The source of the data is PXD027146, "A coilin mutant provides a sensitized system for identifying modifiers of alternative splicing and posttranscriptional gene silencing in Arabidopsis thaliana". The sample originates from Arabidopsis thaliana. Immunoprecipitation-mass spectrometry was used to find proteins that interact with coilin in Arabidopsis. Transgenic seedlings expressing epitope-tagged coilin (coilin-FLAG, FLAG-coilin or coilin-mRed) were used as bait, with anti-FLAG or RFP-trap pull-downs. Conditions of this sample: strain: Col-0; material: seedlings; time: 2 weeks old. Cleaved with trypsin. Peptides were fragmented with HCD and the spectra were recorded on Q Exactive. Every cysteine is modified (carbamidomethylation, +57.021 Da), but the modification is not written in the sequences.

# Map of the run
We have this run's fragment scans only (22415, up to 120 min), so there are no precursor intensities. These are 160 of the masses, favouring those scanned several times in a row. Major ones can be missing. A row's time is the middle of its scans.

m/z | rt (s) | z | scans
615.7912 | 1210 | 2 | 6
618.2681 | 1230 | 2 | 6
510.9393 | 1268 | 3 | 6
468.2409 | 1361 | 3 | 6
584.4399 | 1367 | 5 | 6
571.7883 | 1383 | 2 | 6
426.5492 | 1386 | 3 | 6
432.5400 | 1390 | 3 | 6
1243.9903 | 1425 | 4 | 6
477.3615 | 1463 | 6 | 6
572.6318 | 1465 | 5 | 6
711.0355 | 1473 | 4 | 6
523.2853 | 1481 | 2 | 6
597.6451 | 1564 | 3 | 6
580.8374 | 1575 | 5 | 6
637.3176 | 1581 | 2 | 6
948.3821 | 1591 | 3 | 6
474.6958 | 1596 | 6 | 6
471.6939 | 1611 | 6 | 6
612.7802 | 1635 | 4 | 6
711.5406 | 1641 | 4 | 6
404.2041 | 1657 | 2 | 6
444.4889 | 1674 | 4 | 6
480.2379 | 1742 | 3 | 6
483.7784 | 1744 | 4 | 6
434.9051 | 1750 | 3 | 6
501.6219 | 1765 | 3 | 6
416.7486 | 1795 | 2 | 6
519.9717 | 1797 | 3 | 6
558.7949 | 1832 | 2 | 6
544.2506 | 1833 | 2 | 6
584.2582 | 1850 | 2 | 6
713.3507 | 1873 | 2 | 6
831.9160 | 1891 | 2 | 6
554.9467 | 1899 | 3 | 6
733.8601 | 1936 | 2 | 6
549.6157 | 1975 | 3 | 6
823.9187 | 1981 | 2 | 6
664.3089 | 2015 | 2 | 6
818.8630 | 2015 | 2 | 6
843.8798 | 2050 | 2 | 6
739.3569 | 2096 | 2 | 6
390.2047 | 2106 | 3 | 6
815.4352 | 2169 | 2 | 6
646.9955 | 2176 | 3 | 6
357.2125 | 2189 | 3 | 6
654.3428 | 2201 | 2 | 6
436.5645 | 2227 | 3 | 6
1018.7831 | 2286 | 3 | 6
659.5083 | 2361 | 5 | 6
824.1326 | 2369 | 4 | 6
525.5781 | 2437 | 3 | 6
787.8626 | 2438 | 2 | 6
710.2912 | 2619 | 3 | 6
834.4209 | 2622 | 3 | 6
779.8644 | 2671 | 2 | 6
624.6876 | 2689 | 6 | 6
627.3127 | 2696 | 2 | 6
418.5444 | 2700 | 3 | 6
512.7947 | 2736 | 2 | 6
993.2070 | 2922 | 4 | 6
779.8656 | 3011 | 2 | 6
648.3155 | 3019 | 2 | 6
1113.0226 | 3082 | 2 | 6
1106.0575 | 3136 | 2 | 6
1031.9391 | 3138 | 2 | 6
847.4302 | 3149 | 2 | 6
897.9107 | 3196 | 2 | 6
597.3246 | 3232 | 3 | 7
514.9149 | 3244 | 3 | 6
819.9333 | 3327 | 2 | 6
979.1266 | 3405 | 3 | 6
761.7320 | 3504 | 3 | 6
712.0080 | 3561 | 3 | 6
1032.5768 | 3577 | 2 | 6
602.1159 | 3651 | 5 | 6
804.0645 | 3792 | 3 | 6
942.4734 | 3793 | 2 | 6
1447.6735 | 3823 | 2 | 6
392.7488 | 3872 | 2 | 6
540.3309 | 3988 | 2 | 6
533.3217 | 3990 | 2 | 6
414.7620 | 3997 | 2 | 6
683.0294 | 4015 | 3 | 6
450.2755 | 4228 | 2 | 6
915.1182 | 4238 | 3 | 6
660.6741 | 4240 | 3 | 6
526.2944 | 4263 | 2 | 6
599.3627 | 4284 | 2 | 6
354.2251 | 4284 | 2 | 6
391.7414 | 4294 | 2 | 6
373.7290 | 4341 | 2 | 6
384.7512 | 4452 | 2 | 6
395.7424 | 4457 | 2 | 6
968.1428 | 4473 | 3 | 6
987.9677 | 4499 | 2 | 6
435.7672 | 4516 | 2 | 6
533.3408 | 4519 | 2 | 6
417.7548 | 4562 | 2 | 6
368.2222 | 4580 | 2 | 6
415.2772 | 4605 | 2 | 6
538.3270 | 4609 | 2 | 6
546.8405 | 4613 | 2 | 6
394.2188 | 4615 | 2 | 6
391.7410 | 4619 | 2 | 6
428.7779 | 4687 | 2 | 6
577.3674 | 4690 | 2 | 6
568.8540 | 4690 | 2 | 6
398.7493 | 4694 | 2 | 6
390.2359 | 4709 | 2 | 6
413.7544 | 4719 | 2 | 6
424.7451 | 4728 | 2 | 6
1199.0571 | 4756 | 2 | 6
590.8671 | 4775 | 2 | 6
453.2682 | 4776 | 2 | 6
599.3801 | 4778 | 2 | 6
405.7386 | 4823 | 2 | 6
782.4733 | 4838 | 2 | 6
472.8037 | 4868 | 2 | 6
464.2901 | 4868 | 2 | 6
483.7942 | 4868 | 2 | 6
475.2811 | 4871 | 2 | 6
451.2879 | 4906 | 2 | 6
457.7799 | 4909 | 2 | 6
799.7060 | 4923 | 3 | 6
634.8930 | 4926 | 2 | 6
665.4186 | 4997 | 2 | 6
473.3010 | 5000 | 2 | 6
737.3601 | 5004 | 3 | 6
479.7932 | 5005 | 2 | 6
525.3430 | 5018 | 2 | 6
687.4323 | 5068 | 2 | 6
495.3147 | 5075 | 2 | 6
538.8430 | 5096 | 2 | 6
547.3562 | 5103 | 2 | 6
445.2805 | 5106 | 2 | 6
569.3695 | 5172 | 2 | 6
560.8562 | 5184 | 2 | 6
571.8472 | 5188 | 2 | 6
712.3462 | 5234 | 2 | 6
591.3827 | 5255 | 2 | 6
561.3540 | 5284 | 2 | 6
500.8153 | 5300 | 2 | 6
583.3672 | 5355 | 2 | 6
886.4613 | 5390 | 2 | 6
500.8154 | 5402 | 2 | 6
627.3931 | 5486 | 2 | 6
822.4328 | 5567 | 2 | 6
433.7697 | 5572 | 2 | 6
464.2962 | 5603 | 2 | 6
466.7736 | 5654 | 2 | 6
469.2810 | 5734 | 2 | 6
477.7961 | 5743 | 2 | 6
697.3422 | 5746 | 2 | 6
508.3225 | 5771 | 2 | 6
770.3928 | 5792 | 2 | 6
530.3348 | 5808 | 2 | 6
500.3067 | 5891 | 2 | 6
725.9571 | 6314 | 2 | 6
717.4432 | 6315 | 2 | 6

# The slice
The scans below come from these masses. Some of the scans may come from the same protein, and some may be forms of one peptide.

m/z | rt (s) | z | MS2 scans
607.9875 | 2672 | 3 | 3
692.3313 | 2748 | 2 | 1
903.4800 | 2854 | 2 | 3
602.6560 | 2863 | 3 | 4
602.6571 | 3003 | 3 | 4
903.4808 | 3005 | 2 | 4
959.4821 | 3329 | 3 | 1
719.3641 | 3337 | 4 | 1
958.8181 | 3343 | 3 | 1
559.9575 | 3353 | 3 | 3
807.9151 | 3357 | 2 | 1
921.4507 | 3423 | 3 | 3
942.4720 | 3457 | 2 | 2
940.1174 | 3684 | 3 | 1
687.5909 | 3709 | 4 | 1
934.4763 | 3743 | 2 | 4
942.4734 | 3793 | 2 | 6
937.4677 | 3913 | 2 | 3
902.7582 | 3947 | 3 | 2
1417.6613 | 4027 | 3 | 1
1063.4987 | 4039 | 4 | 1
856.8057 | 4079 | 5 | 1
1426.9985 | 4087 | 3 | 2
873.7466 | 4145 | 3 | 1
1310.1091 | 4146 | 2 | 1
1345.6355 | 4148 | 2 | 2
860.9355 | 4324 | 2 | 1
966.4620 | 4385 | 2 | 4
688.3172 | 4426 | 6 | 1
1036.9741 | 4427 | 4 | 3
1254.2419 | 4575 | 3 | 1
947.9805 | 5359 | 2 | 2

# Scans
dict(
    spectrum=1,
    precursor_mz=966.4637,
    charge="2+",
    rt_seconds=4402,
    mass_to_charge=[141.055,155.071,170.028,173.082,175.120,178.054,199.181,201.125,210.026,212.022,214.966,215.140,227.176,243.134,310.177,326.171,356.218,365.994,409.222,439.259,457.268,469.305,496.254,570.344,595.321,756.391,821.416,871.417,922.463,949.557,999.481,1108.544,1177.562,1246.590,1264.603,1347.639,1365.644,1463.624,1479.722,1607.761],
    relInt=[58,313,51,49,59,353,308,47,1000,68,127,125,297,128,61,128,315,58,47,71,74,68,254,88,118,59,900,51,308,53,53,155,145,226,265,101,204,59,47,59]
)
Explained peaks: 175.120 is y1 | 199.181 is a2 | 215.140 is LT internal | 227.176 is b2 | 243.134 is IE internal | 326.171 is PEV internal | 356.218 is b3 | 409.222 is y3 | 457.268 is IELT internal | 469.305 is b4 | 496.254 is y4 | 570.344 is b5 | 595.321 is y5 | 821.416 is y7 | 922.463 is y8 | 1108.544 is y9 | 1177.562 is y10-H3PO4 | 1264.603 is y11-H3PO4 | 1365.644 is y12-H3PO4 | 1463.624 is y12 | 1607.761 is y14-H3PO4
Candidate sequences:
1. LIELTSS(+79.97)WTPEVSSFR (confidence 95%)
From: Coilin (COIL, Q8RWK8)

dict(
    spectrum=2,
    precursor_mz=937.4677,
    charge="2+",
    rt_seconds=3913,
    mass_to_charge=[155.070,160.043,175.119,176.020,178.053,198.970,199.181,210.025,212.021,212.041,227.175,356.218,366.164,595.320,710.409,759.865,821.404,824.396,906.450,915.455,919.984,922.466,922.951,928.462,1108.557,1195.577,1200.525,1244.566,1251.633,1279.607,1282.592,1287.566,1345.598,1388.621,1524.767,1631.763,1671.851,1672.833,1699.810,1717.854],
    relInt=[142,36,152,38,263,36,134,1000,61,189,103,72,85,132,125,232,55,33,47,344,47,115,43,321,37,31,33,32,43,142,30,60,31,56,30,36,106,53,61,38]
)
Explained peaks: no assignments
Candidate sequences: no confident match

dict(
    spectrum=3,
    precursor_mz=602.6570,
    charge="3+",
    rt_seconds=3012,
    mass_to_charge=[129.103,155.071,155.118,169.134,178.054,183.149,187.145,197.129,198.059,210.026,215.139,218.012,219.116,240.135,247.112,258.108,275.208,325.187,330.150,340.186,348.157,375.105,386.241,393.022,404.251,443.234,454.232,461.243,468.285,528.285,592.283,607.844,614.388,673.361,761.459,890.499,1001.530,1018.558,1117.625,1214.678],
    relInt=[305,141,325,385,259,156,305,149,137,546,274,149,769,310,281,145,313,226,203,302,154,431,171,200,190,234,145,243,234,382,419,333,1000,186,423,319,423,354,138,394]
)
Explained peaks: 129.103 is y1-H2O | 169.134 is PV-CO internal | 187.145 is TL-CO internal | 197.129 is PV internal | 215.139 is TL internal | 219.116 is a2 | 247.112 is b2 | 258.108 is QE internal | 275.208 is y2 | 325.187 is PVQ internal | 330.150 is b3-H2O | 340.186 is PIE internal | 348.157 is b3 | 386.241 is y3-H2O | 404.251 is y3 | 443.234 is b4-H2O | 454.232 is PVQE internal | 461.243 is b4 | 468.285 is PIEK internal | 528.285 is b5-CH4SO | 592.283 is b5 | 607.844 is y10++ | 614.388 is y5 | 673.361 is y11++ | 761.459 is y6 | 890.499 is y7 | 1001.530 is y8-NH3 | 1018.558 is y8 | 1117.625 is y9 | 1214.678 is y10
Candidate sequences:
1. M(+15.99)VTLMPVQEFPIEKK (confidence 99%)
From: Coilin (COIL, Q8RWK8)

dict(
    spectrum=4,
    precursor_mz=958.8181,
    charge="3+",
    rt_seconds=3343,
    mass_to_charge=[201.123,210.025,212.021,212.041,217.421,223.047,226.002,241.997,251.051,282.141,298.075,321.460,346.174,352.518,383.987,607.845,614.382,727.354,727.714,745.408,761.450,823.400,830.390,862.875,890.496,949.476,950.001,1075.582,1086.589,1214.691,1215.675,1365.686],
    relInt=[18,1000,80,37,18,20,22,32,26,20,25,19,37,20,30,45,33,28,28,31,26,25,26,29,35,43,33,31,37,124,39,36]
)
Explained peaks: 201.123 is b2 | 346.174 is b3-H2O | 607.845 is y10++ | 614.382 is y5 | 761.450 is y6 | 890.496 is y7 | 1214.691 is y10
Candidate sequences:
1. ISYYDPDSKM(+15.99)VTLMPVQEFPIEKK (confidence 35%)
2. ISYYDPDSKMVTLM(+15.99)PVQEFPIEKK (confidence 25%)
3. something unlisted (confidence 40%)
From: Coilin (COIL, Q8RWK8), if the peptide is right

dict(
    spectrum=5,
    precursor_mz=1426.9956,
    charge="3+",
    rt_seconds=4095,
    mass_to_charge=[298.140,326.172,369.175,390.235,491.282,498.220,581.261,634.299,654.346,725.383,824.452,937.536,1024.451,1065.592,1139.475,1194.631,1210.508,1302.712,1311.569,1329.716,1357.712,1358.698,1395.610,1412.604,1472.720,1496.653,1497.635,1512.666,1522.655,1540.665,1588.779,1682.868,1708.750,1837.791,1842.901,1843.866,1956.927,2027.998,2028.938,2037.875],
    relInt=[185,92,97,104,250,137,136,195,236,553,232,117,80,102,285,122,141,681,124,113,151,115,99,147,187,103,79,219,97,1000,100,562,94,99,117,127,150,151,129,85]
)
Explained peaks: 298.140 is PAE internal | 326.172 is PID internal | 369.175 is PAEA internal | 390.235 is y4 | 491.282 is y5 | 498.220 is PAEAE internal | 634.299 is b5 | 654.346 is y6 | 725.383 is y7 | 824.452 is y8 | 937.536 is y9 | 1024.451 is b8 | 1065.592 is y10 | 1139.475 is b9 | 1194.631 is y11 | 1210.508 is b10 | 1311.569 is b11 | 1357.712 is y12 | 1395.610 is b25-NH3++ | 1412.604 is b12 | 1472.720 is y13 | 1512.666 is a13 | 1522.655 is b13-H2O | 1540.665 is b13 | 1682.868 is y15 | 1708.750 is b15 | 1837.791 is b16 | 1842.901 is y16 | 1956.927 is y17 | 2027.998 is y18 | 2037.875 is b18
Candidate sequences:
1. RYAQDFNEDATTQPAEAETLANCPIDYEQLVAYTGSVK (confidence 99%)
From: Coilin (COIL, Q8RWK8)

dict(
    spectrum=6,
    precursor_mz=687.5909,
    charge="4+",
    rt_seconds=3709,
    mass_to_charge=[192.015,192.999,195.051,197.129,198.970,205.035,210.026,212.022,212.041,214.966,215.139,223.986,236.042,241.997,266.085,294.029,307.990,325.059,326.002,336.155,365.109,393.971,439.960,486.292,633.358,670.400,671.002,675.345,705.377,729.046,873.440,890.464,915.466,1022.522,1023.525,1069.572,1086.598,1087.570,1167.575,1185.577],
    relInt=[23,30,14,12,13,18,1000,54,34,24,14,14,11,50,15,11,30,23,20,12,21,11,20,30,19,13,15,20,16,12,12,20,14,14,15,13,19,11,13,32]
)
Explained peaks: 486.292 is y4 | 633.358 is y5 | 873.440 is y7-NH3 | 890.464 is y7 | 1069.572 is y9-NH3 | 1086.598 is y9
Candidate sequences:
1. ISYYDPDSKMVTLM(+15.99)PVQEFPIEK picked at isotope +1 (confidence 40%)
2. ISYYDPDSKM(+15.99)VTLMPVQEFPIEK picked at isotope +1 (confidence 20%)
3. something unlisted (confidence 40%)
From: Coilin (COIL, Q8RWK8), if the peptide is right

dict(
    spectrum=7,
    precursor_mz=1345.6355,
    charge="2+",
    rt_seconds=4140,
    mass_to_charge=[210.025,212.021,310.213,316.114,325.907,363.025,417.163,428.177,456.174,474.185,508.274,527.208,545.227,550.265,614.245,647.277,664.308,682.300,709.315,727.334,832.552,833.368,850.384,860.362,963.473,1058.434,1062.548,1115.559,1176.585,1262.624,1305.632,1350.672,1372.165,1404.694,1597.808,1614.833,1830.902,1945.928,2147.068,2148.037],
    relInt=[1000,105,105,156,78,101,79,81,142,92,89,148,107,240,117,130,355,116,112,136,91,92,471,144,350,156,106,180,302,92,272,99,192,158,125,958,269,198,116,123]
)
Explained peaks: 310.213 is PLV internal | 316.114 is DEA internal | 417.163 is TDEA internal | 456.174 is b5-H2O | 474.185 is b5 | 527.208 is b6-H2O | 545.227 is b6 | 550.265 is y5 | 614.245 is b7-H2O | 647.277 is y6-NH3 | 664.308 is y6 | 727.334 is b8-H2O | 833.368 is y7-NH3 | 850.384 is y7 | 860.362 is b9 | 963.473 is y8 | 1058.434 is b11-H2O | 1062.548 is y9 | 1176.585 is y10 | 1305.632 is y11 | 1404.694 is y12 | 1597.808 is y14-NH3 | 1614.833 is y14 | 1830.902 is y16 | 1945.928 is y17
Candidate sequences:
1. AGTDEASLDSEPLVENVLWNGNMTK (confidence 99%)
From: Coilin (COIL, Q8RWK8)

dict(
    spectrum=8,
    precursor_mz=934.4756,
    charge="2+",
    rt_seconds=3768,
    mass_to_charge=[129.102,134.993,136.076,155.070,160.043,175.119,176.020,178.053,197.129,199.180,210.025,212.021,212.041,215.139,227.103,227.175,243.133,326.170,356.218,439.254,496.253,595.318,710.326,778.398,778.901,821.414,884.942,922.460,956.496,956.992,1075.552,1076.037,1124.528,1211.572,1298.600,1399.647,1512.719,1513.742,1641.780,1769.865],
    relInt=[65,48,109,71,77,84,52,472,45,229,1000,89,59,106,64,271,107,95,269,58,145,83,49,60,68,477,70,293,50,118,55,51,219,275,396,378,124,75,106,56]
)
Against scan 1, this peptide measures about 63.98 Da lighter. Recurring here: that scan's b2, b3, y1, y4, y5, y7 and y8. Moved by the same mass: that scan's y12 to 1399.647.
Explained peaks: 175.119 is y1 | 197.129 is LT-H2O internal | 199.180 is a2 | 215.139 is LT internal | 227.103 is PE internal | 227.175 is b2 | 243.133 is IE internal | 326.170 is PEV internal | 356.218 is b3 | 496.253 is y4 | 595.318 is y5 | 821.414 is y7 | 922.460 is y8 | 1124.528 is y9 | 1211.572 is y10 | 1298.600 is y11 | 1399.647 is y12 | 1512.719 is y13 | 1641.780 is y14
Candidate sequences:
1. LIELTSSW(+15.99)TPEVSSFR (confidence 90%)
From: Coilin (COIL, Q8RWK8)

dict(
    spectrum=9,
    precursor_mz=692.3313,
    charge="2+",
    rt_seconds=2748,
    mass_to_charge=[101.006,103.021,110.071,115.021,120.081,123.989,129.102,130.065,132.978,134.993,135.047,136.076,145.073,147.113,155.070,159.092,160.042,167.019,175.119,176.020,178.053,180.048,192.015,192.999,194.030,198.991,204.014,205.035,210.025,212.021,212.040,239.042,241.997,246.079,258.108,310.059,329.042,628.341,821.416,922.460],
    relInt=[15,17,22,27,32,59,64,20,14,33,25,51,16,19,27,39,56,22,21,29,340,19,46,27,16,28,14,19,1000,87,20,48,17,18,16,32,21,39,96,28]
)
Compared with scan 8, the neutral mass is about 484.29 Da lighter. The peaks in common include that scan's y1, y7 and y8.
Explained peaks: 120.081 is Imm-F | 159.092 is Imm-W | 175.119 is y1 | 258.108 is b3-H2O | 821.416 is y7 | 922.460 is y8
Candidate sequences:
1. TSSWTPEVSSFR (confidence 60%)
2. something unlisted (confidence 40%)
From: Coilin (COIL, Q8RWK8), if the peptide is right

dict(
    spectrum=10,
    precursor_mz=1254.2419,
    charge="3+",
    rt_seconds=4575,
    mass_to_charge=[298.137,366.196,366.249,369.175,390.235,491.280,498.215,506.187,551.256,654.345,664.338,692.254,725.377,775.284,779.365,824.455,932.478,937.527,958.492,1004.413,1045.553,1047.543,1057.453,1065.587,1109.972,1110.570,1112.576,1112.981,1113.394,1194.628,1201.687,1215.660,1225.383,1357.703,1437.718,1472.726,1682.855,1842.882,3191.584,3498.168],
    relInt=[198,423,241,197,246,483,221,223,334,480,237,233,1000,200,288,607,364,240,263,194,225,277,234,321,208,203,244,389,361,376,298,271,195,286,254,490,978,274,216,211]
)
Relative to scan 5, this peptide measures about 518.26 Da lighter. Recurring here: scan 5's y8, y9, y10, y11, y12, y13, y15 and y16. Moved by the same mass: scan 5's b8 to 506.187 (b4 here), b10 to 692.254 (b6 here).
Explained peaks: 298.137 is PAE internal | 369.175 is PAEA internal | 390.235 is y4 | 491.280 is y5 | 498.215 is PAEAE internal | 506.187 is b4 | 654.345 is y6 | 692.254 is b6 | 725.377 is y7 | 775.284 is b7-H2O | 824.455 is y8 | 937.527 is y9 | 1004.413 is b9-H2O | 1065.587 is y10 | 1194.628 is y11 | 1357.703 is y12 | 1472.726 is y13 | 1682.855 is y15 | 1842.882 is y16
Candidate sequences:
1. DFNEDATTQPAEAETLANCPIDYEQLVAYTGSVK (confidence 90%)
From: Coilin (COIL, Q8RWK8)

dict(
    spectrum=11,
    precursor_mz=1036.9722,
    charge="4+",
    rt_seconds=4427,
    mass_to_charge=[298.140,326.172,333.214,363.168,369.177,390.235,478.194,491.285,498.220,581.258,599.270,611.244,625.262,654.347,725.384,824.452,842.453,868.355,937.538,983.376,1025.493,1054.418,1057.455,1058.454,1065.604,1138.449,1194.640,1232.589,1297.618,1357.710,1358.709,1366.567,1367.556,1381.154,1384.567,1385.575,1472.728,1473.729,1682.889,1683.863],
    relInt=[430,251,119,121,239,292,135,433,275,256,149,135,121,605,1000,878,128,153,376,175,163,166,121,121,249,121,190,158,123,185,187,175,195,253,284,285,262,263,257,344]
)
Explained peaks: no assignments
Candidate sequences: no confident match

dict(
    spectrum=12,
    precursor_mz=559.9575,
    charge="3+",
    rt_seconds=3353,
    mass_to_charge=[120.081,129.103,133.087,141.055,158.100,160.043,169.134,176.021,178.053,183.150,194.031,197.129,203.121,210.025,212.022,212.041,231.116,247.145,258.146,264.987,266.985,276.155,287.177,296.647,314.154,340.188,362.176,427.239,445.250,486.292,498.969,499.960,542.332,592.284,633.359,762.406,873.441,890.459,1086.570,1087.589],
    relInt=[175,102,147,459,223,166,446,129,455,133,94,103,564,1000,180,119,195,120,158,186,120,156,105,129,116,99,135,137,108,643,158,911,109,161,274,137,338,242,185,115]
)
Against scan 3, the neutral mass is about 128.10 Da lighter. Recurring here: scan 3's b5. Shifted by that mass: scan 3's y3 to 276.155 (y2 here), y5 to 486.292 (y4 here), y6 to 633.359 (y5 here), y7 to 762.406 (y6 here), y8 to 890.459 (y7 here).
Explained peaks: 120.081 is Imm-F | 129.103 is y1-H2O | 203.121 is a2 | 231.116 is b2 | 258.146 is y2-H2O | 276.155 is y2 | 314.154 is b3-H2O | 340.188 is PIE internal | 362.176 is TLM(+15.99) internal | 427.239 is b4-H2O | 445.250 is b4 | 486.292 is y4 | 592.284 is b5 | 633.359 is y5 | 762.406 is y6 | 873.441 is y7-NH3 | 890.459 is y7 | 1086.570 is y9
Candidate sequences:
1. MVTLM(+15.99)PVQEFPIEK (confidence 99%)
From: Coilin (COIL, Q8RWK8)

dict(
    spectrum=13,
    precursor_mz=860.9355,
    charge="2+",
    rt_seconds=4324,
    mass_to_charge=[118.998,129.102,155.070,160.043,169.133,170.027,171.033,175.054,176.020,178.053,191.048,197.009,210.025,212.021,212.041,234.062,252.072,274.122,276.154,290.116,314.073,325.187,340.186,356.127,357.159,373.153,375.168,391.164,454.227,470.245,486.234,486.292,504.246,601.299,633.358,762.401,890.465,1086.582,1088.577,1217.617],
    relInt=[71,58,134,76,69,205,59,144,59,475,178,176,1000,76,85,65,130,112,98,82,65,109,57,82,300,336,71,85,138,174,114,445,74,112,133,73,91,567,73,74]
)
Against scan 12, the neutral mass is about 43.01 Da heavier. The peaks in common include that scan's y2, y4, y5, y6, y7 and y9.
Explained peaks: 129.102 is y1-H2O | 191.048 is b1 | 276.154 is y2 | 290.116 is b2 | 325.187 is PVQ internal | 340.186 is PIE internal | 373.153 is b3-H2O | 391.164 is b3 | 454.227 is PVQE internal | 486.234 is b4-H2O | 486.292 is y4 | 504.246 is b4 | 601.299 is PVQEF internal | 633.358 is y5 | 762.401 is y6 | 890.465 is y7 | 1086.582 is y9 | 1217.617 is y10
Candidate sequences:
1. (+43.01)-M(+15.99)VTLMPVQEFPIEK (confidence 90%)
From: Coilin (COIL, Q8RWK8)

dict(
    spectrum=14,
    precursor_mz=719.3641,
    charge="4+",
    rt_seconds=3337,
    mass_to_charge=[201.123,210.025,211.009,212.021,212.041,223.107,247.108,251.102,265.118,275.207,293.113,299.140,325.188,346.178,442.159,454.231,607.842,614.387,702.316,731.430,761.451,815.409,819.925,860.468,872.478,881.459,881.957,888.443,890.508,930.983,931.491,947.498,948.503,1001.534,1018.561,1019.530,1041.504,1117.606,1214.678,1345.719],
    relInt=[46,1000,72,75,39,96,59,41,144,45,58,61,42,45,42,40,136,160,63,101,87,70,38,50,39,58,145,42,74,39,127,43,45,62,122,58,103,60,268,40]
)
Compared with scan 3, this peptide measures about 1068.48 Da heavier. Shared peaks include scan 3's y2, y5, y6, y8, y10 and y10++.
Explained peaks: 201.123 is b2 | 275.207 is y2 | 325.188 is PVQ internal | 346.178 is b3-H2O | 442.159 is YYD internal | 454.231 is PVQE internal | 607.842 is y10++ | 614.387 is y5 | 761.451 is y6 | 1001.534 is y8-NH3 | 1018.561 is y8 | 1214.678 is y10 | 1345.719 is y11
Candidate sequences:
1. ISYYDPDSKM(+15.99)VTLMPVQEFPIEKK (confidence 80%)
2. ISYYDPDSKMVTLM(+15.99)PVQEFPIEKK (confidence 5%)
From: Coilin (COIL, Q8RWK8)

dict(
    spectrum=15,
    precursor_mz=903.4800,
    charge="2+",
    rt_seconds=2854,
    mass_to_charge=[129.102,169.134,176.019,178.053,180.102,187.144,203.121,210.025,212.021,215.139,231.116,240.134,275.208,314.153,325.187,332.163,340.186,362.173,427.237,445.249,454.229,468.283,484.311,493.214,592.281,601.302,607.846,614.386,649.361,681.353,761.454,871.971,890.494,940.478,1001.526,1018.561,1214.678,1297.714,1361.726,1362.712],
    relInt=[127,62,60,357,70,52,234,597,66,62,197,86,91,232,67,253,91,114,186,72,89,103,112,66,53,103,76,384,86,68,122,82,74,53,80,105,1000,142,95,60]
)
The same neutral mass as scan 3, in a different charge state, but 3 min earlier. A modification may sit on another residue here, which would move the fragments between the two sites. The peaks in common include scan 3's b5, y2, y5, y6, y7, y8, y10 and y10++.
Explained peaks: 129.102 is y1-H2O | 187.144 is TL-CO internal | 203.121 is a2 | 215.139 is TL internal | 231.116 is b2 | 275.208 is y2 | 314.153 is b3-H2O | 325.187 is PVQ internal | 332.163 is b3 | 340.186 is PIE internal | 362.173 is TLM(+15.99) internal | 427.237 is b4-H2O | 445.249 is b4 | 454.229 is PVQE internal | 468.283 is PIEK internal | 592.281 is b5 | 601.302 is PVQEF internal | 607.846 is y10++ | 614.386 is y5 | 649.361 is y11-CH4SO++ | 681.353 is y11++ | 761.454 is y6 | 890.494 is y7 | 1001.526 is y8-NH3 | 1018.561 is y8 | 1214.678 is y10 | 1297.714 is y11-CH4SO | 1361.726 is y11
Candidate sequences:
1. MVTLM(+15.99)PVQEFPIEKK (confidence 99%)
From: Coilin (COIL, Q8RWK8)

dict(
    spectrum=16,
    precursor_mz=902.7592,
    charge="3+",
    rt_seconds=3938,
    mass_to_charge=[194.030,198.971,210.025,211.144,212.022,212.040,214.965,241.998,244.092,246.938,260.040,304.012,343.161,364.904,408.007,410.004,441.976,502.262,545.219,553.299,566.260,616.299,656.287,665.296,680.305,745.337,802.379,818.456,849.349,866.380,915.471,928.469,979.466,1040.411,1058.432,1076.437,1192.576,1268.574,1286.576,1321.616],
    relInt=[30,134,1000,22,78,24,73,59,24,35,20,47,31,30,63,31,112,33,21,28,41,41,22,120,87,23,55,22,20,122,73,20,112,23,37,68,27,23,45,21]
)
Compared with scan 7, this peptide measures about 16.00 Da heavier. Recurring here: that scan's b6. Shifted by that mass: scan 7's y5 to 566.260, y6 to 680.305, y7 to 866.380, y8 to 979.466, y10 to 1192.576.
Explained peaks: 343.161 is VEN internal | 502.262 is y5-CH4SO | 545.219 is b6 | 553.299 is PLVEN internal | 566.260 is y5 | 680.305 is y6 | 745.337 is b8 | 802.379 is y7-CH4SO | 849.349 is y7-NH3 | 866.380 is y7 | 915.471 is y8-CH4SO | 979.466 is y8 | 1058.432 is b11-H2O | 1076.437 is b11 | 1192.576 is y10 | 1268.574 is b13-H2O | 1286.576 is b13 | 1321.616 is y11
Candidate sequences:
1. AGTDEASLDSEPLVENVLWNGNM(+15.99)TK (confidence 90%)
From: Coilin (COIL, Q8RWK8)

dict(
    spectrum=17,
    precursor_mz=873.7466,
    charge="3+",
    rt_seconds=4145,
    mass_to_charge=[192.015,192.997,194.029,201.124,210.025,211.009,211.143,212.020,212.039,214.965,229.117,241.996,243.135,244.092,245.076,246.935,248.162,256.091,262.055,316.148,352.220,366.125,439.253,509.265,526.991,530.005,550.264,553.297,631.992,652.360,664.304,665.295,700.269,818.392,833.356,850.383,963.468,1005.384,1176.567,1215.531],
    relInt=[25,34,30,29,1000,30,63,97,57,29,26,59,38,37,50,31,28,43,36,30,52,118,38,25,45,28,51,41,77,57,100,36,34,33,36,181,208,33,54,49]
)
Relative to scan 7, this peptide measures about 71.04 Da lighter. Recurring here: scan 7's y5, y6, y7, y8 and y10.
Explained peaks: 248.162 is y2 | 256.091 is b3-H2O | 316.148 is SLD internal | 439.253 is EPLV internal | 550.264 is y5 | 553.297 is PLVEN internal | 652.360 is PLVENV internal | 664.304 is y6 | 833.356 is y7-NH3 | 850.383 is y7 | 963.468 is y8 | 1005.384 is b10 | 1176.567 is y10 | 1215.531 is b12
Candidate sequences:
1. GTDEASLDSEPLVENVLWNGNMTK (confidence 90%)
From: Coilin (COIL, Q8RWK8)

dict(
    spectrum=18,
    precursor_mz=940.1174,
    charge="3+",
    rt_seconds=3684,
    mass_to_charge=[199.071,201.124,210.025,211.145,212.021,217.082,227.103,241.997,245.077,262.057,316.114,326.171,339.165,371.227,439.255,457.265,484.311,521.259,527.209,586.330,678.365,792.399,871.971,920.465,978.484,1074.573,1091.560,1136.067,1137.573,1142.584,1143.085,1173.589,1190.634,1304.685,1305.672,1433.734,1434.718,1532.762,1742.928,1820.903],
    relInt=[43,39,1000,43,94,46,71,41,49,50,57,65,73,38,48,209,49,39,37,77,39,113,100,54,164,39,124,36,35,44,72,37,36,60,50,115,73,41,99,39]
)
Relative to scan 7, this peptide measures about 128.07 Da heavier. Shifted by that mass: scan 7's y6 to 792.399 (y7 here), y8 to 1091.560 (y9 here), y9 to 1190.634 (y10 here), y10 to 1304.685 (y11 here), y11 to 1433.734 (y12 here).
Explained peaks: 316.114 is DEA internal | 439.255 is EPLV internal | 527.209 is b6-H2O | 678.365 is y6 | 792.399 is y7 | 871.971 is y15++ | 978.484 is y8 | 1091.560 is y9 | 1137.573 is y20++ | 1173.589 is y10-NH3 | 1190.634 is y10 | 1304.685 is y11 | 1433.734 is y12 | 1532.762 is y13 | 1742.928 is y15
Candidate sequences:
1. AGTDEASLDSEPLVENVLWNGNMTKK (confidence 90%)
From: Coilin (COIL, Q8RWK8)

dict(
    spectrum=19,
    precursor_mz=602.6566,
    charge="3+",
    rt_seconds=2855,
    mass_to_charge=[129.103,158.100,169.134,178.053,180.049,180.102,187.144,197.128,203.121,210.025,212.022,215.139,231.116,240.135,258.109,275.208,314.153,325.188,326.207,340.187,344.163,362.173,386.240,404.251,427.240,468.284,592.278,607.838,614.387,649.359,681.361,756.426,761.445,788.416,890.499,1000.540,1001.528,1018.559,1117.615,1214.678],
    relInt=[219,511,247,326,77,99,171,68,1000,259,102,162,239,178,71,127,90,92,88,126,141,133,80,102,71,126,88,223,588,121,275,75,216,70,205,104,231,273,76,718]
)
Same precursor as scan 3, but 3 min earlier. A modification may sit on another residue here, which would move the fragments between the two sites. Shared peaks include that scan's y2, y3, y5, y7, y8, y9, y10 and y10++.
Explained peaks: 129.103 is y1-H2O | 169.134 is PV-CO internal | 187.144 is TL-CO internal | 197.128 is PV internal | 203.121 is a2 | 215.139 is TL internal | 231.116 is b2 | 258.109 is QE internal | 275.208 is y2 | 314.153 is b3-H2O | 325.188 is PVQ internal | 340.187 is PIE internal | 344.163 is M(+15.99)PV internal | 362.173 is TLM(+15.99) internal | 386.240 is y3-H2O | 404.251 is y3 | 427.240 is b4-H2O | 468.284 is PIEK internal | 592.278 is b5 | 607.838 is y10++ | 614.387 is y5 | 649.359 is y11-CH4SO++ | 681.361 is y11++ | 890.499 is y7 | 1000.540 is y8-H2O | 1001.528 is y8-NH3 | 1018.559 is y8 | 1117.615 is y9 | 1214.678 is y10
Candidate sequences:
1. MVTLM(+15.99)PVQEFPIEKK (confidence 99%)
From: Coilin (COIL, Q8RWK8)

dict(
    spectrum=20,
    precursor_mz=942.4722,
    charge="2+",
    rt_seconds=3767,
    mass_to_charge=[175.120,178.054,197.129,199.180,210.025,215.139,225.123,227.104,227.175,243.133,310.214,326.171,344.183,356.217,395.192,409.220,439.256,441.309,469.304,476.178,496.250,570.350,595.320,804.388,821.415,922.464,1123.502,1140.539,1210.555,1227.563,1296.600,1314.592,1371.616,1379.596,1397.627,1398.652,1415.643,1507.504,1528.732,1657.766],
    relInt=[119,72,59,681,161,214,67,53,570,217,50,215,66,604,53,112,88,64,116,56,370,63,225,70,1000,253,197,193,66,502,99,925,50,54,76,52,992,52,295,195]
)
Compared with scan 8, the neutral mass is about 15.99 Da heavier. Shared peaks include that scan's b2, b3, y1, y4, y5, y7 and y8. Shifted by that mass: scan 8's y9 to 1140.539, y10 to 1227.563, y11 to 1314.592, y12 to 1415.643, y13 to 1528.732.
Explained peaks: 175.120 is y1 | 197.129 is LT-H2O internal | 199.180 is a2 | 215.139 is LT internal | 225.123 is IE-H2O internal | 227.104 is PE internal | 227.175 is b2 | 243.133 is IE internal | 326.171 is PEV internal | 344.183 is ELT internal | 356.217 is b3 | 409.220 is y3 | 441.309 is a4 | 469.304 is b4 | 496.250 is y4 | 570.350 is b5 | 595.320 is y5 | 804.388 is y7-NH3 | 821.415 is y7 | 922.464 is y8 | 1123.502 is y9-NH3 | 1140.539 is y9 | 1227.563 is y10 | 1296.600 is y11-H2O | 1314.592 is y11 | 1397.627 is y12-H2O | 1415.643 is y12 | 1528.732 is y13 | 1657.766 is y14
Candidate sequences:
1. LIELTSSW(+31.99)TPEVSSFR (confidence 90%)
From: Coilin (COIL, Q8RWK8)

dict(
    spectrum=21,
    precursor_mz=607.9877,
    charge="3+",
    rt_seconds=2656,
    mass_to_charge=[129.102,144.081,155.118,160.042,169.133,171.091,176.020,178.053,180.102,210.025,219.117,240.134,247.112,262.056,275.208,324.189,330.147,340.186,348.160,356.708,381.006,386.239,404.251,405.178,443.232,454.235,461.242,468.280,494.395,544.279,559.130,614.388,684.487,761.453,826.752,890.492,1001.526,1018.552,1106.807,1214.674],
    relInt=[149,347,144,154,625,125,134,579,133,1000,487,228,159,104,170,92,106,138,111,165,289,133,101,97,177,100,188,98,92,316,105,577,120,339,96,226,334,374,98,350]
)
Compared with scan 3, this peptide measures about 15.99 Da heavier. Shared peaks include scan 3's b4, y2, y3, y5, y6, y7, y8 and y10.
Explained peaks: 129.102 is y1-H2O | 219.117 is a2 | 247.112 is b2 | 275.208 is y2 | 330.147 is b3-H2O | 340.186 is PIE internal | 348.160 is b3 | 386.239 is y3-H2O | 404.251 is y3 | 405.178 is QEF internal | 443.232 is b4-H2O | 461.242 is b4 | 468.280 is PIEK internal | 544.279 is b5-CH4SO | 614.388 is y5 | 761.453 is y6 | 890.492 is y7 | 1001.526 is y8-NH3 | 1018.552 is y8 | 1214.674 is y10
Candidate sequences:
1. M(+15.99)VTLM(+15.99)PVQEFPIEKK (confidence 99%)
From: Coilin (COIL, Q8RWK8)

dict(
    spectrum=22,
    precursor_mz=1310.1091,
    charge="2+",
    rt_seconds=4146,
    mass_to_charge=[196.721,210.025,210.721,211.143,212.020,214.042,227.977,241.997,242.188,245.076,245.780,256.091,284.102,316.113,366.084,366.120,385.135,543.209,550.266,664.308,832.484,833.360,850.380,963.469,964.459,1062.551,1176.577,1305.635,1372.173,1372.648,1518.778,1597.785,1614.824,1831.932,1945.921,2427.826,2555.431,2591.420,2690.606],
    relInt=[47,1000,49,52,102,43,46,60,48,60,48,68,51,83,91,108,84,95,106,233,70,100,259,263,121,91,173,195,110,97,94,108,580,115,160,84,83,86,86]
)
The same neutral mass as scan 17, at another charge and at about the same time. The peaks in common include scan 17's y5, y6, y7, y8 and y10.
Explained peaks: 211.143 is PL internal | 245.076 is DE internal | 256.091 is b3-H2O | 316.113 is DEA internal | 385.135 is b4-H2O | 543.209 is b6-H2O | 550.266 is y5 | 664.308 is y6 | 833.360 is y7-NH3 | 850.380 is y7 | 963.469 is y8 | 964.459 is y17-H2O++ | 1062.551 is y9 | 1176.577 is y10 | 1305.635 is y11 | 1597.785 is y14-NH3 | 1614.824 is y14 | 1945.921 is y17
Candidate sequences:
1. GTDEASLDSEPLVENVLWNGNMTK (confidence 90%)
From: Coilin (COIL, Q8RWK8)

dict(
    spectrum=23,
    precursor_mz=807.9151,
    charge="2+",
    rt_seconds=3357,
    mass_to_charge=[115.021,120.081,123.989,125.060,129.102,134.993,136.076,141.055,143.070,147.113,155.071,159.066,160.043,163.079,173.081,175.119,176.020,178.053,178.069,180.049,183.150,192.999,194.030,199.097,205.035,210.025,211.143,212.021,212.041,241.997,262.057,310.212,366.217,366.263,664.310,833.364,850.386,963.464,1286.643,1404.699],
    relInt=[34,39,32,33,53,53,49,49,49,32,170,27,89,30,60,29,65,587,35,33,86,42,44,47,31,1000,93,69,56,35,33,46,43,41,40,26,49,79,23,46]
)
Relative to scan 22, the neutral mass is about 1004.39 Da lighter. Shared peaks include scan 22's y6, y7 and y8.
Explained peaks: 129.102 is y1-H2O | 147.113 is y1 | 183.150 is a2 | 211.143 is b2 | 310.212 is b3 | 664.310 is y6 | 833.364 is y7-NH3 | 850.386 is y7 | 963.464 is y8 | 1404.699 is y12
Candidate sequences:
1. PLVENVLWNGNMTK (confidence 90%)
From: Coilin (COIL, Q8RWK8)

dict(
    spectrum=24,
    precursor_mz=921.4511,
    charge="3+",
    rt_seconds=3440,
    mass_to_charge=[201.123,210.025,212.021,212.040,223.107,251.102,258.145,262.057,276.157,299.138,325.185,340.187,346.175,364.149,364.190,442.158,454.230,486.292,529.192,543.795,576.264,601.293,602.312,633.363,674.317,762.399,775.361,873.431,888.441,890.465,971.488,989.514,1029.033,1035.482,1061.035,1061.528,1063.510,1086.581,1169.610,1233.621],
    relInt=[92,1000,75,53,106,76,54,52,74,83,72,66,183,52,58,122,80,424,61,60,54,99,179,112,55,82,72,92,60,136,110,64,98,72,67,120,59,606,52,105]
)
Relative to scan 12, this peptide measures about 1084.48 Da heavier. Recurring here: scan 12's y2, y4, y5, y6, y7 and y9.
Explained peaks: 201.123 is b2 | 223.107 is SY-CO internal | 251.102 is SY internal | 258.145 is y2-H2O | 276.157 is y2 | 325.185 is PVQ internal | 340.187 is PIE internal | 346.175 is b3-H2O | 364.190 is b3 | 442.158 is YYD internal | 454.230 is PVQE internal | 486.292 is y4 | 529.192 is SYYD internal | 543.795 is y9++ | 633.363 is y5 | 674.317 is PDSKM(+15.99)V internal | 762.399 is y6 | 873.431 is y7-NH3 | 890.465 is y7 | 989.514 is y8 | 1029.033 is y18-CH4SO++ | 1061.035 is y18++ | 1061.528 is y18++ isotope | 1086.581 is y9 | 1233.621 is y10
Candidate sequences:
1. ISYYDPDSKM(+15.99)VTLM(+15.99)PVQEFPIEK (confidence 99%)
From: Coilin (COIL, Q8RWK8)

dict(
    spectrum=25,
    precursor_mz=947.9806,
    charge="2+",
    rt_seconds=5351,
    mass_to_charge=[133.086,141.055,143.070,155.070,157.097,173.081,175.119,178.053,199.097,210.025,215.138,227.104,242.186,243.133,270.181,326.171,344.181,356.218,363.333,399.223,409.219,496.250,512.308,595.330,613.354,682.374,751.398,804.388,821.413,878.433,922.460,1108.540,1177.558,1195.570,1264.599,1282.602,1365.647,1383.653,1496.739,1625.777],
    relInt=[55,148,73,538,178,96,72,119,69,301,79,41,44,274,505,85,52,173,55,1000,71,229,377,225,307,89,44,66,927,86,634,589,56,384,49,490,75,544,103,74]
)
Compared with scan 20, this peptide measures about 11.02 Da heavier. Recurring here: that scan's y1, y3, y4, y7 and y8.
Explained peaks: 157.097 is b1 | 175.119 is y1 | 215.138 is LT internal | 227.104 is PE internal | 242.186 is a2 | 243.133 is IE internal | 270.181 is b2 | 326.171 is PEV internal | 344.181 is ELT internal | 356.218 is IEL internal | 399.223 is b3 | 409.219 is y3 | 496.250 is y4 | 512.308 is b4 | 613.354 is b5 | 682.374 is b6-H2O | 804.388 is y7-NH3 | 821.413 is y7 | 922.460 is y8 | 1108.540 is y9 | 1177.558 is y10-H2O | 1195.570 is y10 | 1264.599 is y11-H2O | 1282.602 is y11 | 1365.647 is y12-H2O | 1383.653 is y12 | 1496.739 is y13 | 1625.777 is y14
Candidate sequences:
1. (+43.01)-LIELTSSWTPEVSSFR (confidence 90%)
From: Coilin (COIL, Q8RWK8)

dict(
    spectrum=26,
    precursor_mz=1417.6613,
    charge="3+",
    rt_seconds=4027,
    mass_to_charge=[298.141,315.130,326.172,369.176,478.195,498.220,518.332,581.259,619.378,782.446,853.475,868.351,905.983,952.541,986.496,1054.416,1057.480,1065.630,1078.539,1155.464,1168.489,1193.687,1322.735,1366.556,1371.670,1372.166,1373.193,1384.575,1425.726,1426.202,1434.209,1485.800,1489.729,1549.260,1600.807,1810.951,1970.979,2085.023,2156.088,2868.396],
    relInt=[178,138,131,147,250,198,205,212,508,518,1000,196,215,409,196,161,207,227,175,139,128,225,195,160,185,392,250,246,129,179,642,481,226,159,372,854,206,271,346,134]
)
Explained peaks: 298.141 is PAE internal | 315.130 is AQD internal | 326.172 is PID internal | 369.176 is PAEA internal | 478.195 is b4 | 498.220 is PAEAE internal | 518.332 is y5 | 619.378 is y6 | 782.446 is y7 | 853.475 is y8 | 868.351 is b7 | 905.983 is y16++ | 952.541 is y9 | 1054.416 is b9 | 1065.630 is y10 | 1078.539 is y19++ | 1155.464 is b10 | 1193.687 is y11 | 1322.735 is y12 | 1366.556 is b12-H2O | 1384.575 is b12 | 1434.209 is y26++ | 1485.800 is y13 | 1489.729 is y27-NH3++ | 1600.807 is y14 | 1810.951 is y16 | 1970.979 is y17 | 2085.023 is y18 | 2156.088 is y19
Candidate sequences:
1. YAQDFNEDATTQPAEAETLANCPIDYEQLVAYTGSVKK (confidence 99%)
From: Coilin (COIL, Q8RWK8)

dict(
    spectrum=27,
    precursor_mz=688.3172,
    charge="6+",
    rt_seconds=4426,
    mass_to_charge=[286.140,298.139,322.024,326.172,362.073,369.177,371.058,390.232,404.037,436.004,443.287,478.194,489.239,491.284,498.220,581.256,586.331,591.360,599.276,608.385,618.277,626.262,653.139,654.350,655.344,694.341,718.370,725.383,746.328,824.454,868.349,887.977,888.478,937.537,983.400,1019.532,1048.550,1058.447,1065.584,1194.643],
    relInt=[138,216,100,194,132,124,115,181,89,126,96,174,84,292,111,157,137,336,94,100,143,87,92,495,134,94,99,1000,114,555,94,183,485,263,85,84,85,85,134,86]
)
Explained peaks: 298.139 is PAE internal | 326.172 is PID internal | 369.177 is PAEA internal | 390.232 is y4 | 478.194 is b4 | 489.239 is PIDY internal | 491.284 is y5 | 498.220 is PAEAE internal | 618.277 is PIDYE internal | 654.350 is y6 | 725.383 is y7 | 824.454 is y8 | 868.349 is b7 | 937.537 is y9 | 1194.643 is y11
Candidate sequences:
1. YAQDFNEDATTQPAEAETLAN(+0.98)CPIDYEQLVAYTGSVK picked at isotope +1 (confidence 45%)
2. YAQDFNEDATTQPAEAETLANCPIDYEQLVAYTGSVK picked at isotope +2 (confidence 30%)
3. YAQDFNEDATTQ(+0.98)PAEAETLANCPIDYEQLVAYTGSVK picked at isotope +1 (confidence 10%)
4. something unlisted (confidence 15%)
From: Coilin (COIL, Q8RWK8)

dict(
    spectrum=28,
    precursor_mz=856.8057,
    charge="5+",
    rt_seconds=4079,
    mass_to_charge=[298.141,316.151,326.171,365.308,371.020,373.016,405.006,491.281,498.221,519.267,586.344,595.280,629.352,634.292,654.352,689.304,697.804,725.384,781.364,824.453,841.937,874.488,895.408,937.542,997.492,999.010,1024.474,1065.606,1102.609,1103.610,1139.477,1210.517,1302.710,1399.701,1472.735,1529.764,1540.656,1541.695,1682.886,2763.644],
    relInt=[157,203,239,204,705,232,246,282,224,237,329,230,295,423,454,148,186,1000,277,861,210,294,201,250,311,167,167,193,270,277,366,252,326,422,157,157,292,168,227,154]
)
Explained peaks: 298.141 is PAE internal | 326.171 is PID internal | 491.281 is y5 | 498.221 is PAEAE internal | 519.267 is b4 | 634.292 is b5 | 654.352 is y6 | 697.804 is b12-H2O++ | 725.384 is y7 | 781.364 is b6 | 824.453 is y8 | 841.937 is y15++ | 895.408 is b7 | 937.542 is y9 | 1065.606 is y10 | 1139.477 is b9 | 1210.517 is b10 | 1472.735 is y13 | 1540.656 is b13 | 1682.886 is y15
Candidate sequences:
1. RYAQDFNEDATTQPAEAETLANCPIDYEQLVAYTGSVK picked at isotope +1 (confidence 85%)
2. something unlisted (confidence 15%)
From: Coilin (COIL, Q8RWK8)

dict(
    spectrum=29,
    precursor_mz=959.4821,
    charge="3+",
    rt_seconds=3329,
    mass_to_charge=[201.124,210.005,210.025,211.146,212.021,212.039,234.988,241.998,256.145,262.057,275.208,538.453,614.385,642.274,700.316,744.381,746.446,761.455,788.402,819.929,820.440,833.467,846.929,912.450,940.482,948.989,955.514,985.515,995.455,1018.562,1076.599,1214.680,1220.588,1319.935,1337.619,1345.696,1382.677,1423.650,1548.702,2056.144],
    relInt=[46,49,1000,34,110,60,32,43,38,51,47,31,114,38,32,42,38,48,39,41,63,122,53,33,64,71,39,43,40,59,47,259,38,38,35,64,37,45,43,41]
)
Explained peaks: 201.124 is b2 | 275.208 is y2 | 614.385 is y5 | 642.274 is b5 | 761.455 is y6 | 1018.562 is y8 | 1214.680 is y10
Candidate sequences:
1. ISYYDPDSKMVTLM(+15.99)PVQEFPIEKK picked at isotope +2 (confidence 50%)
2. ISYYDPDSKM(+15.99)VTLMPVQEFPIEKK picked at isotope +2 (confidence 35%)
From: Coilin (COIL, Q8RWK8)

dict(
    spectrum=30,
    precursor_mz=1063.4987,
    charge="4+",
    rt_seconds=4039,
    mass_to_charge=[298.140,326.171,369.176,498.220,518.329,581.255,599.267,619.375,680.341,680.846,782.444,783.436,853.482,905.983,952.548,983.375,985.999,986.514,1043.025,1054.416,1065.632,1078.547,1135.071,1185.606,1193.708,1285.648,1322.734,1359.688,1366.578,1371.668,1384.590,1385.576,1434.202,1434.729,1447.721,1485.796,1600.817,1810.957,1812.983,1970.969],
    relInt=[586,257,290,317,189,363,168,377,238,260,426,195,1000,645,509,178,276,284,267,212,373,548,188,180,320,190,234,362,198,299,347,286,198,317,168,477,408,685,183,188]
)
Same neutral mass as scan 26, in a different charge state and at about the same time. Recurring here: that scan's y12, y13, y14, y16, y16++, y17, y19++ and y26++.
Explained peaks: 298.140 is PAE internal | 326.171 is PID internal | 369.176 is PAEA internal | 498.220 is PAEAE internal | 518.329 is y5 | 599.267 is PAEAET internal | 619.375 is y6 | 782.444 is y7 | 853.482 is y8 | 905.983 is y16++ | 952.548 is y9 | 983.375 is b8 | 985.999 is y17++ | 1043.025 is y18++ | 1054.416 is b9 | 1065.632 is y10 | 1078.547 is y19++ | 1135.071 is y20++ | 1185.606 is y21++ | 1193.708 is y11 | 1285.648 is y23++ | 1322.734 is y12 | 1434.202 is y26++ | 1485.796 is y13 | 1600.817 is y14 | 1810.957 is y16 | 1970.969 is y17
Candidate sequences:
1. YAQDFNEDATTQPAEAETLANCPIDYEQLVAYTGSVKK (confidence 99%)
From: Coilin (COIL, Q8RWK8)

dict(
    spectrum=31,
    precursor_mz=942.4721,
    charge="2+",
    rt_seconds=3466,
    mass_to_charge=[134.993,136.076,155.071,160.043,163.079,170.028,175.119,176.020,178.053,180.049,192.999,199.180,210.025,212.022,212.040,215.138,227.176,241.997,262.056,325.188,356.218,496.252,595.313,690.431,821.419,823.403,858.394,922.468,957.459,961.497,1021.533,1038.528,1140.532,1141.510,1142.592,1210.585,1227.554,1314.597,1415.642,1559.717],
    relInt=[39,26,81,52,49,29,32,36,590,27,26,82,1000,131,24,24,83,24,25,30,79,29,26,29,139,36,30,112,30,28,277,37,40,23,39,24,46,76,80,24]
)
The same precursor as scan 20, but 5 min earlier. Shared peaks include that scan's y4, y5, y7, y8, y9, y10, y11 and y12.
Explained peaks: 175.119 is y1 | 199.180 is a2 | 227.176 is b2 | 356.218 is b3 | 496.252 is y4 | 595.313 is y5 | 821.419 is y7 | 922.468 is y8 | 1140.532 is y9 | 1227.554 is y10 | 1314.597 is y11 | 1415.642 is y12
Candidate sequences:
1. LIELTSSW(+31.99)TPEVSSFR (confidence 90%)
From: Coilin (COIL, Q8RWK8)

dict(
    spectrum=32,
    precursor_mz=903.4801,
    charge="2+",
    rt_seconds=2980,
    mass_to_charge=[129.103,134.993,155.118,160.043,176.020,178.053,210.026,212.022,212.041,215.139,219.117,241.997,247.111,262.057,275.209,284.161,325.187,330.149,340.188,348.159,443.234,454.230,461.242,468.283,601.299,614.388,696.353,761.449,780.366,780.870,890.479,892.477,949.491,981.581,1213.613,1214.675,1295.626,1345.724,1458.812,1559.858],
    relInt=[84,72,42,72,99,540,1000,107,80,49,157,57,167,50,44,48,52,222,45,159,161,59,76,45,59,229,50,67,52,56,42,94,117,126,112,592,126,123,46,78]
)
Same precursor as scan 15, but 2 min later. A modification may sit on another residue here, which would move the fragments between the two sites. Shared peaks include scan 15's y2, y5, y6 and y10.
Explained peaks: 129.103 is y1-H2O | 219.117 is a2 | 247.111 is b2 | 275.209 is y2 | 284.161 is b3-CH4SO | 325.187 is PVQ internal | 330.149 is b3-H2O | 340.188 is PIE internal | 348.159 is b3 | 443.234 is b4-H2O | 454.230 is PVQE internal | 461.242 is b4 | 468.283 is PIEK internal | 601.299 is PVQEF internal | 614.388 is y5 | 761.449 is y6 | 1214.675 is y10 | 1345.724 is y11 | 1458.812 is y12 | 1559.858 is y13
Candidate sequences:
1. M(+15.99)VTLMPVQEFPIEKK (confidence 99%)
From: Coilin (COIL, Q8RWK8)

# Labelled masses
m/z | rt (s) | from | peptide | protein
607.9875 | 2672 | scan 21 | M(+15.99)VTLM(+15.99)PVQEFPIEKK | COIL
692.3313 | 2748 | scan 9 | TSSWTPEVSSFR (uncertain) | COIL, if the peptide is right
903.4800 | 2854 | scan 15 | MVTLM(+15.99)PVQEFPIEKK | COIL
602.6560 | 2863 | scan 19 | MVTLM(+15.99)PVQEFPIEKK | COIL
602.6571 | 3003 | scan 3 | M(+15.99)VTLMPVQEFPIEKK | COIL
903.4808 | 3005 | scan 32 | M(+15.99)VTLMPVQEFPIEKK | COIL
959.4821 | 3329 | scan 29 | ISYYDPDSKMVTLM(+15.99)PVQEFPIEKK picked at isotope +2 (site uncertain) | COIL
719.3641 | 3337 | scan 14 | ISYYDPDSKM(+15.99)VTLMPVQEFPIEKK (site uncertain) | COIL
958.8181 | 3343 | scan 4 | ISYYDPDSKM(+15.99)VTLMPVQEFPIEKK (only a guess) | COIL, if the peptide is right
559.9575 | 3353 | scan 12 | MVTLM(+15.99)PVQEFPIEK | COIL
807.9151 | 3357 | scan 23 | PLVENVLWNGNMTK | COIL
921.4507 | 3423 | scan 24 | ISYYDPDSKM(+15.99)VTLM(+15.99)PVQEFPIEK | COIL
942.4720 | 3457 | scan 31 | LIELTSSW(+31.99)TPEVSSFR | COIL
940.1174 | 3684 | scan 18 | AGTDEASLDSEPLVENVLWNGNMTKK | COIL
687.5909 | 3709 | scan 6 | ISYYDPDSKMVTLM(+15.99)PVQEFPIEK picked at isotope +1 (only a guess) | COIL, if the peptide is right
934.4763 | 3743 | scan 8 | LIELTSSW(+15.99)TPEVSSFR | COIL
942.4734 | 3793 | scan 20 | LIELTSSW(+31.99)TPEVSSFR | COIL
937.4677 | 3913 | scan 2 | unknown | -
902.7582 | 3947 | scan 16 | AGTDEASLDSEPLVENVLWNGNM(+15.99)TK | COIL
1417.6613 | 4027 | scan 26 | YAQDFNEDATTQPAEAETLANCPIDYEQLVAYTGSVKK | COIL
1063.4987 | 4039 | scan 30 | YAQDFNEDATTQPAEAETLANCPIDYEQLVAYTGSVKK | COIL
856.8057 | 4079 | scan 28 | RYAQDFNEDATTQPAEAETLANCPIDYEQLVAYTGSVK picked at isotope +1 | COIL
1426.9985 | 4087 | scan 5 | RYAQDFNEDATTQPAEAETLANCPIDYEQLVAYTGSVK | COIL
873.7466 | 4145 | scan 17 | GTDEASLDSEPLVENVLWNGNMTK | COIL
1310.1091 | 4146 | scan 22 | GTDEASLDSEPLVENVLWNGNMTK | COIL
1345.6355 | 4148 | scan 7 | AGTDEASLDSEPLVENVLWNGNMTK | COIL
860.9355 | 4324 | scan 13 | (+43.01)-M(+15.99)VTLMPVQEFPIEK | COIL
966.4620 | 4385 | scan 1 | LIELTSS(+79.97)WTPEVSSFR | COIL
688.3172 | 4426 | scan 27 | YAQDFNEDATTQPAEAETLAN(+0.98)CPIDYEQLVAYTGSVK picked at isotope +1 (uncertain) | COIL
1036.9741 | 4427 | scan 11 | unknown | -
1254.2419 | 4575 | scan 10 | DFNEDATTQPAEAETLANCPIDYEQLVAYTGSVK | COIL
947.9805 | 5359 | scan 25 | (+43.01)-LIELTSSWTPEVSSFR | COIL

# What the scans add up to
- Scans 1, 3, 5, 7, 8, 10, 12, 13, 14, 15, 16, 17, 18, 19, 20, 21, 22, 23, 24, 25, 26, 27, 28, 29, 30, 31 and 32: 13 peptides of Coilin (COIL, Q8RWK8). These scans cover residues 344-369, 384-422, 430-445 and 449-472 of its 608 residues. Scans 4, 6 and 9 may belong here too.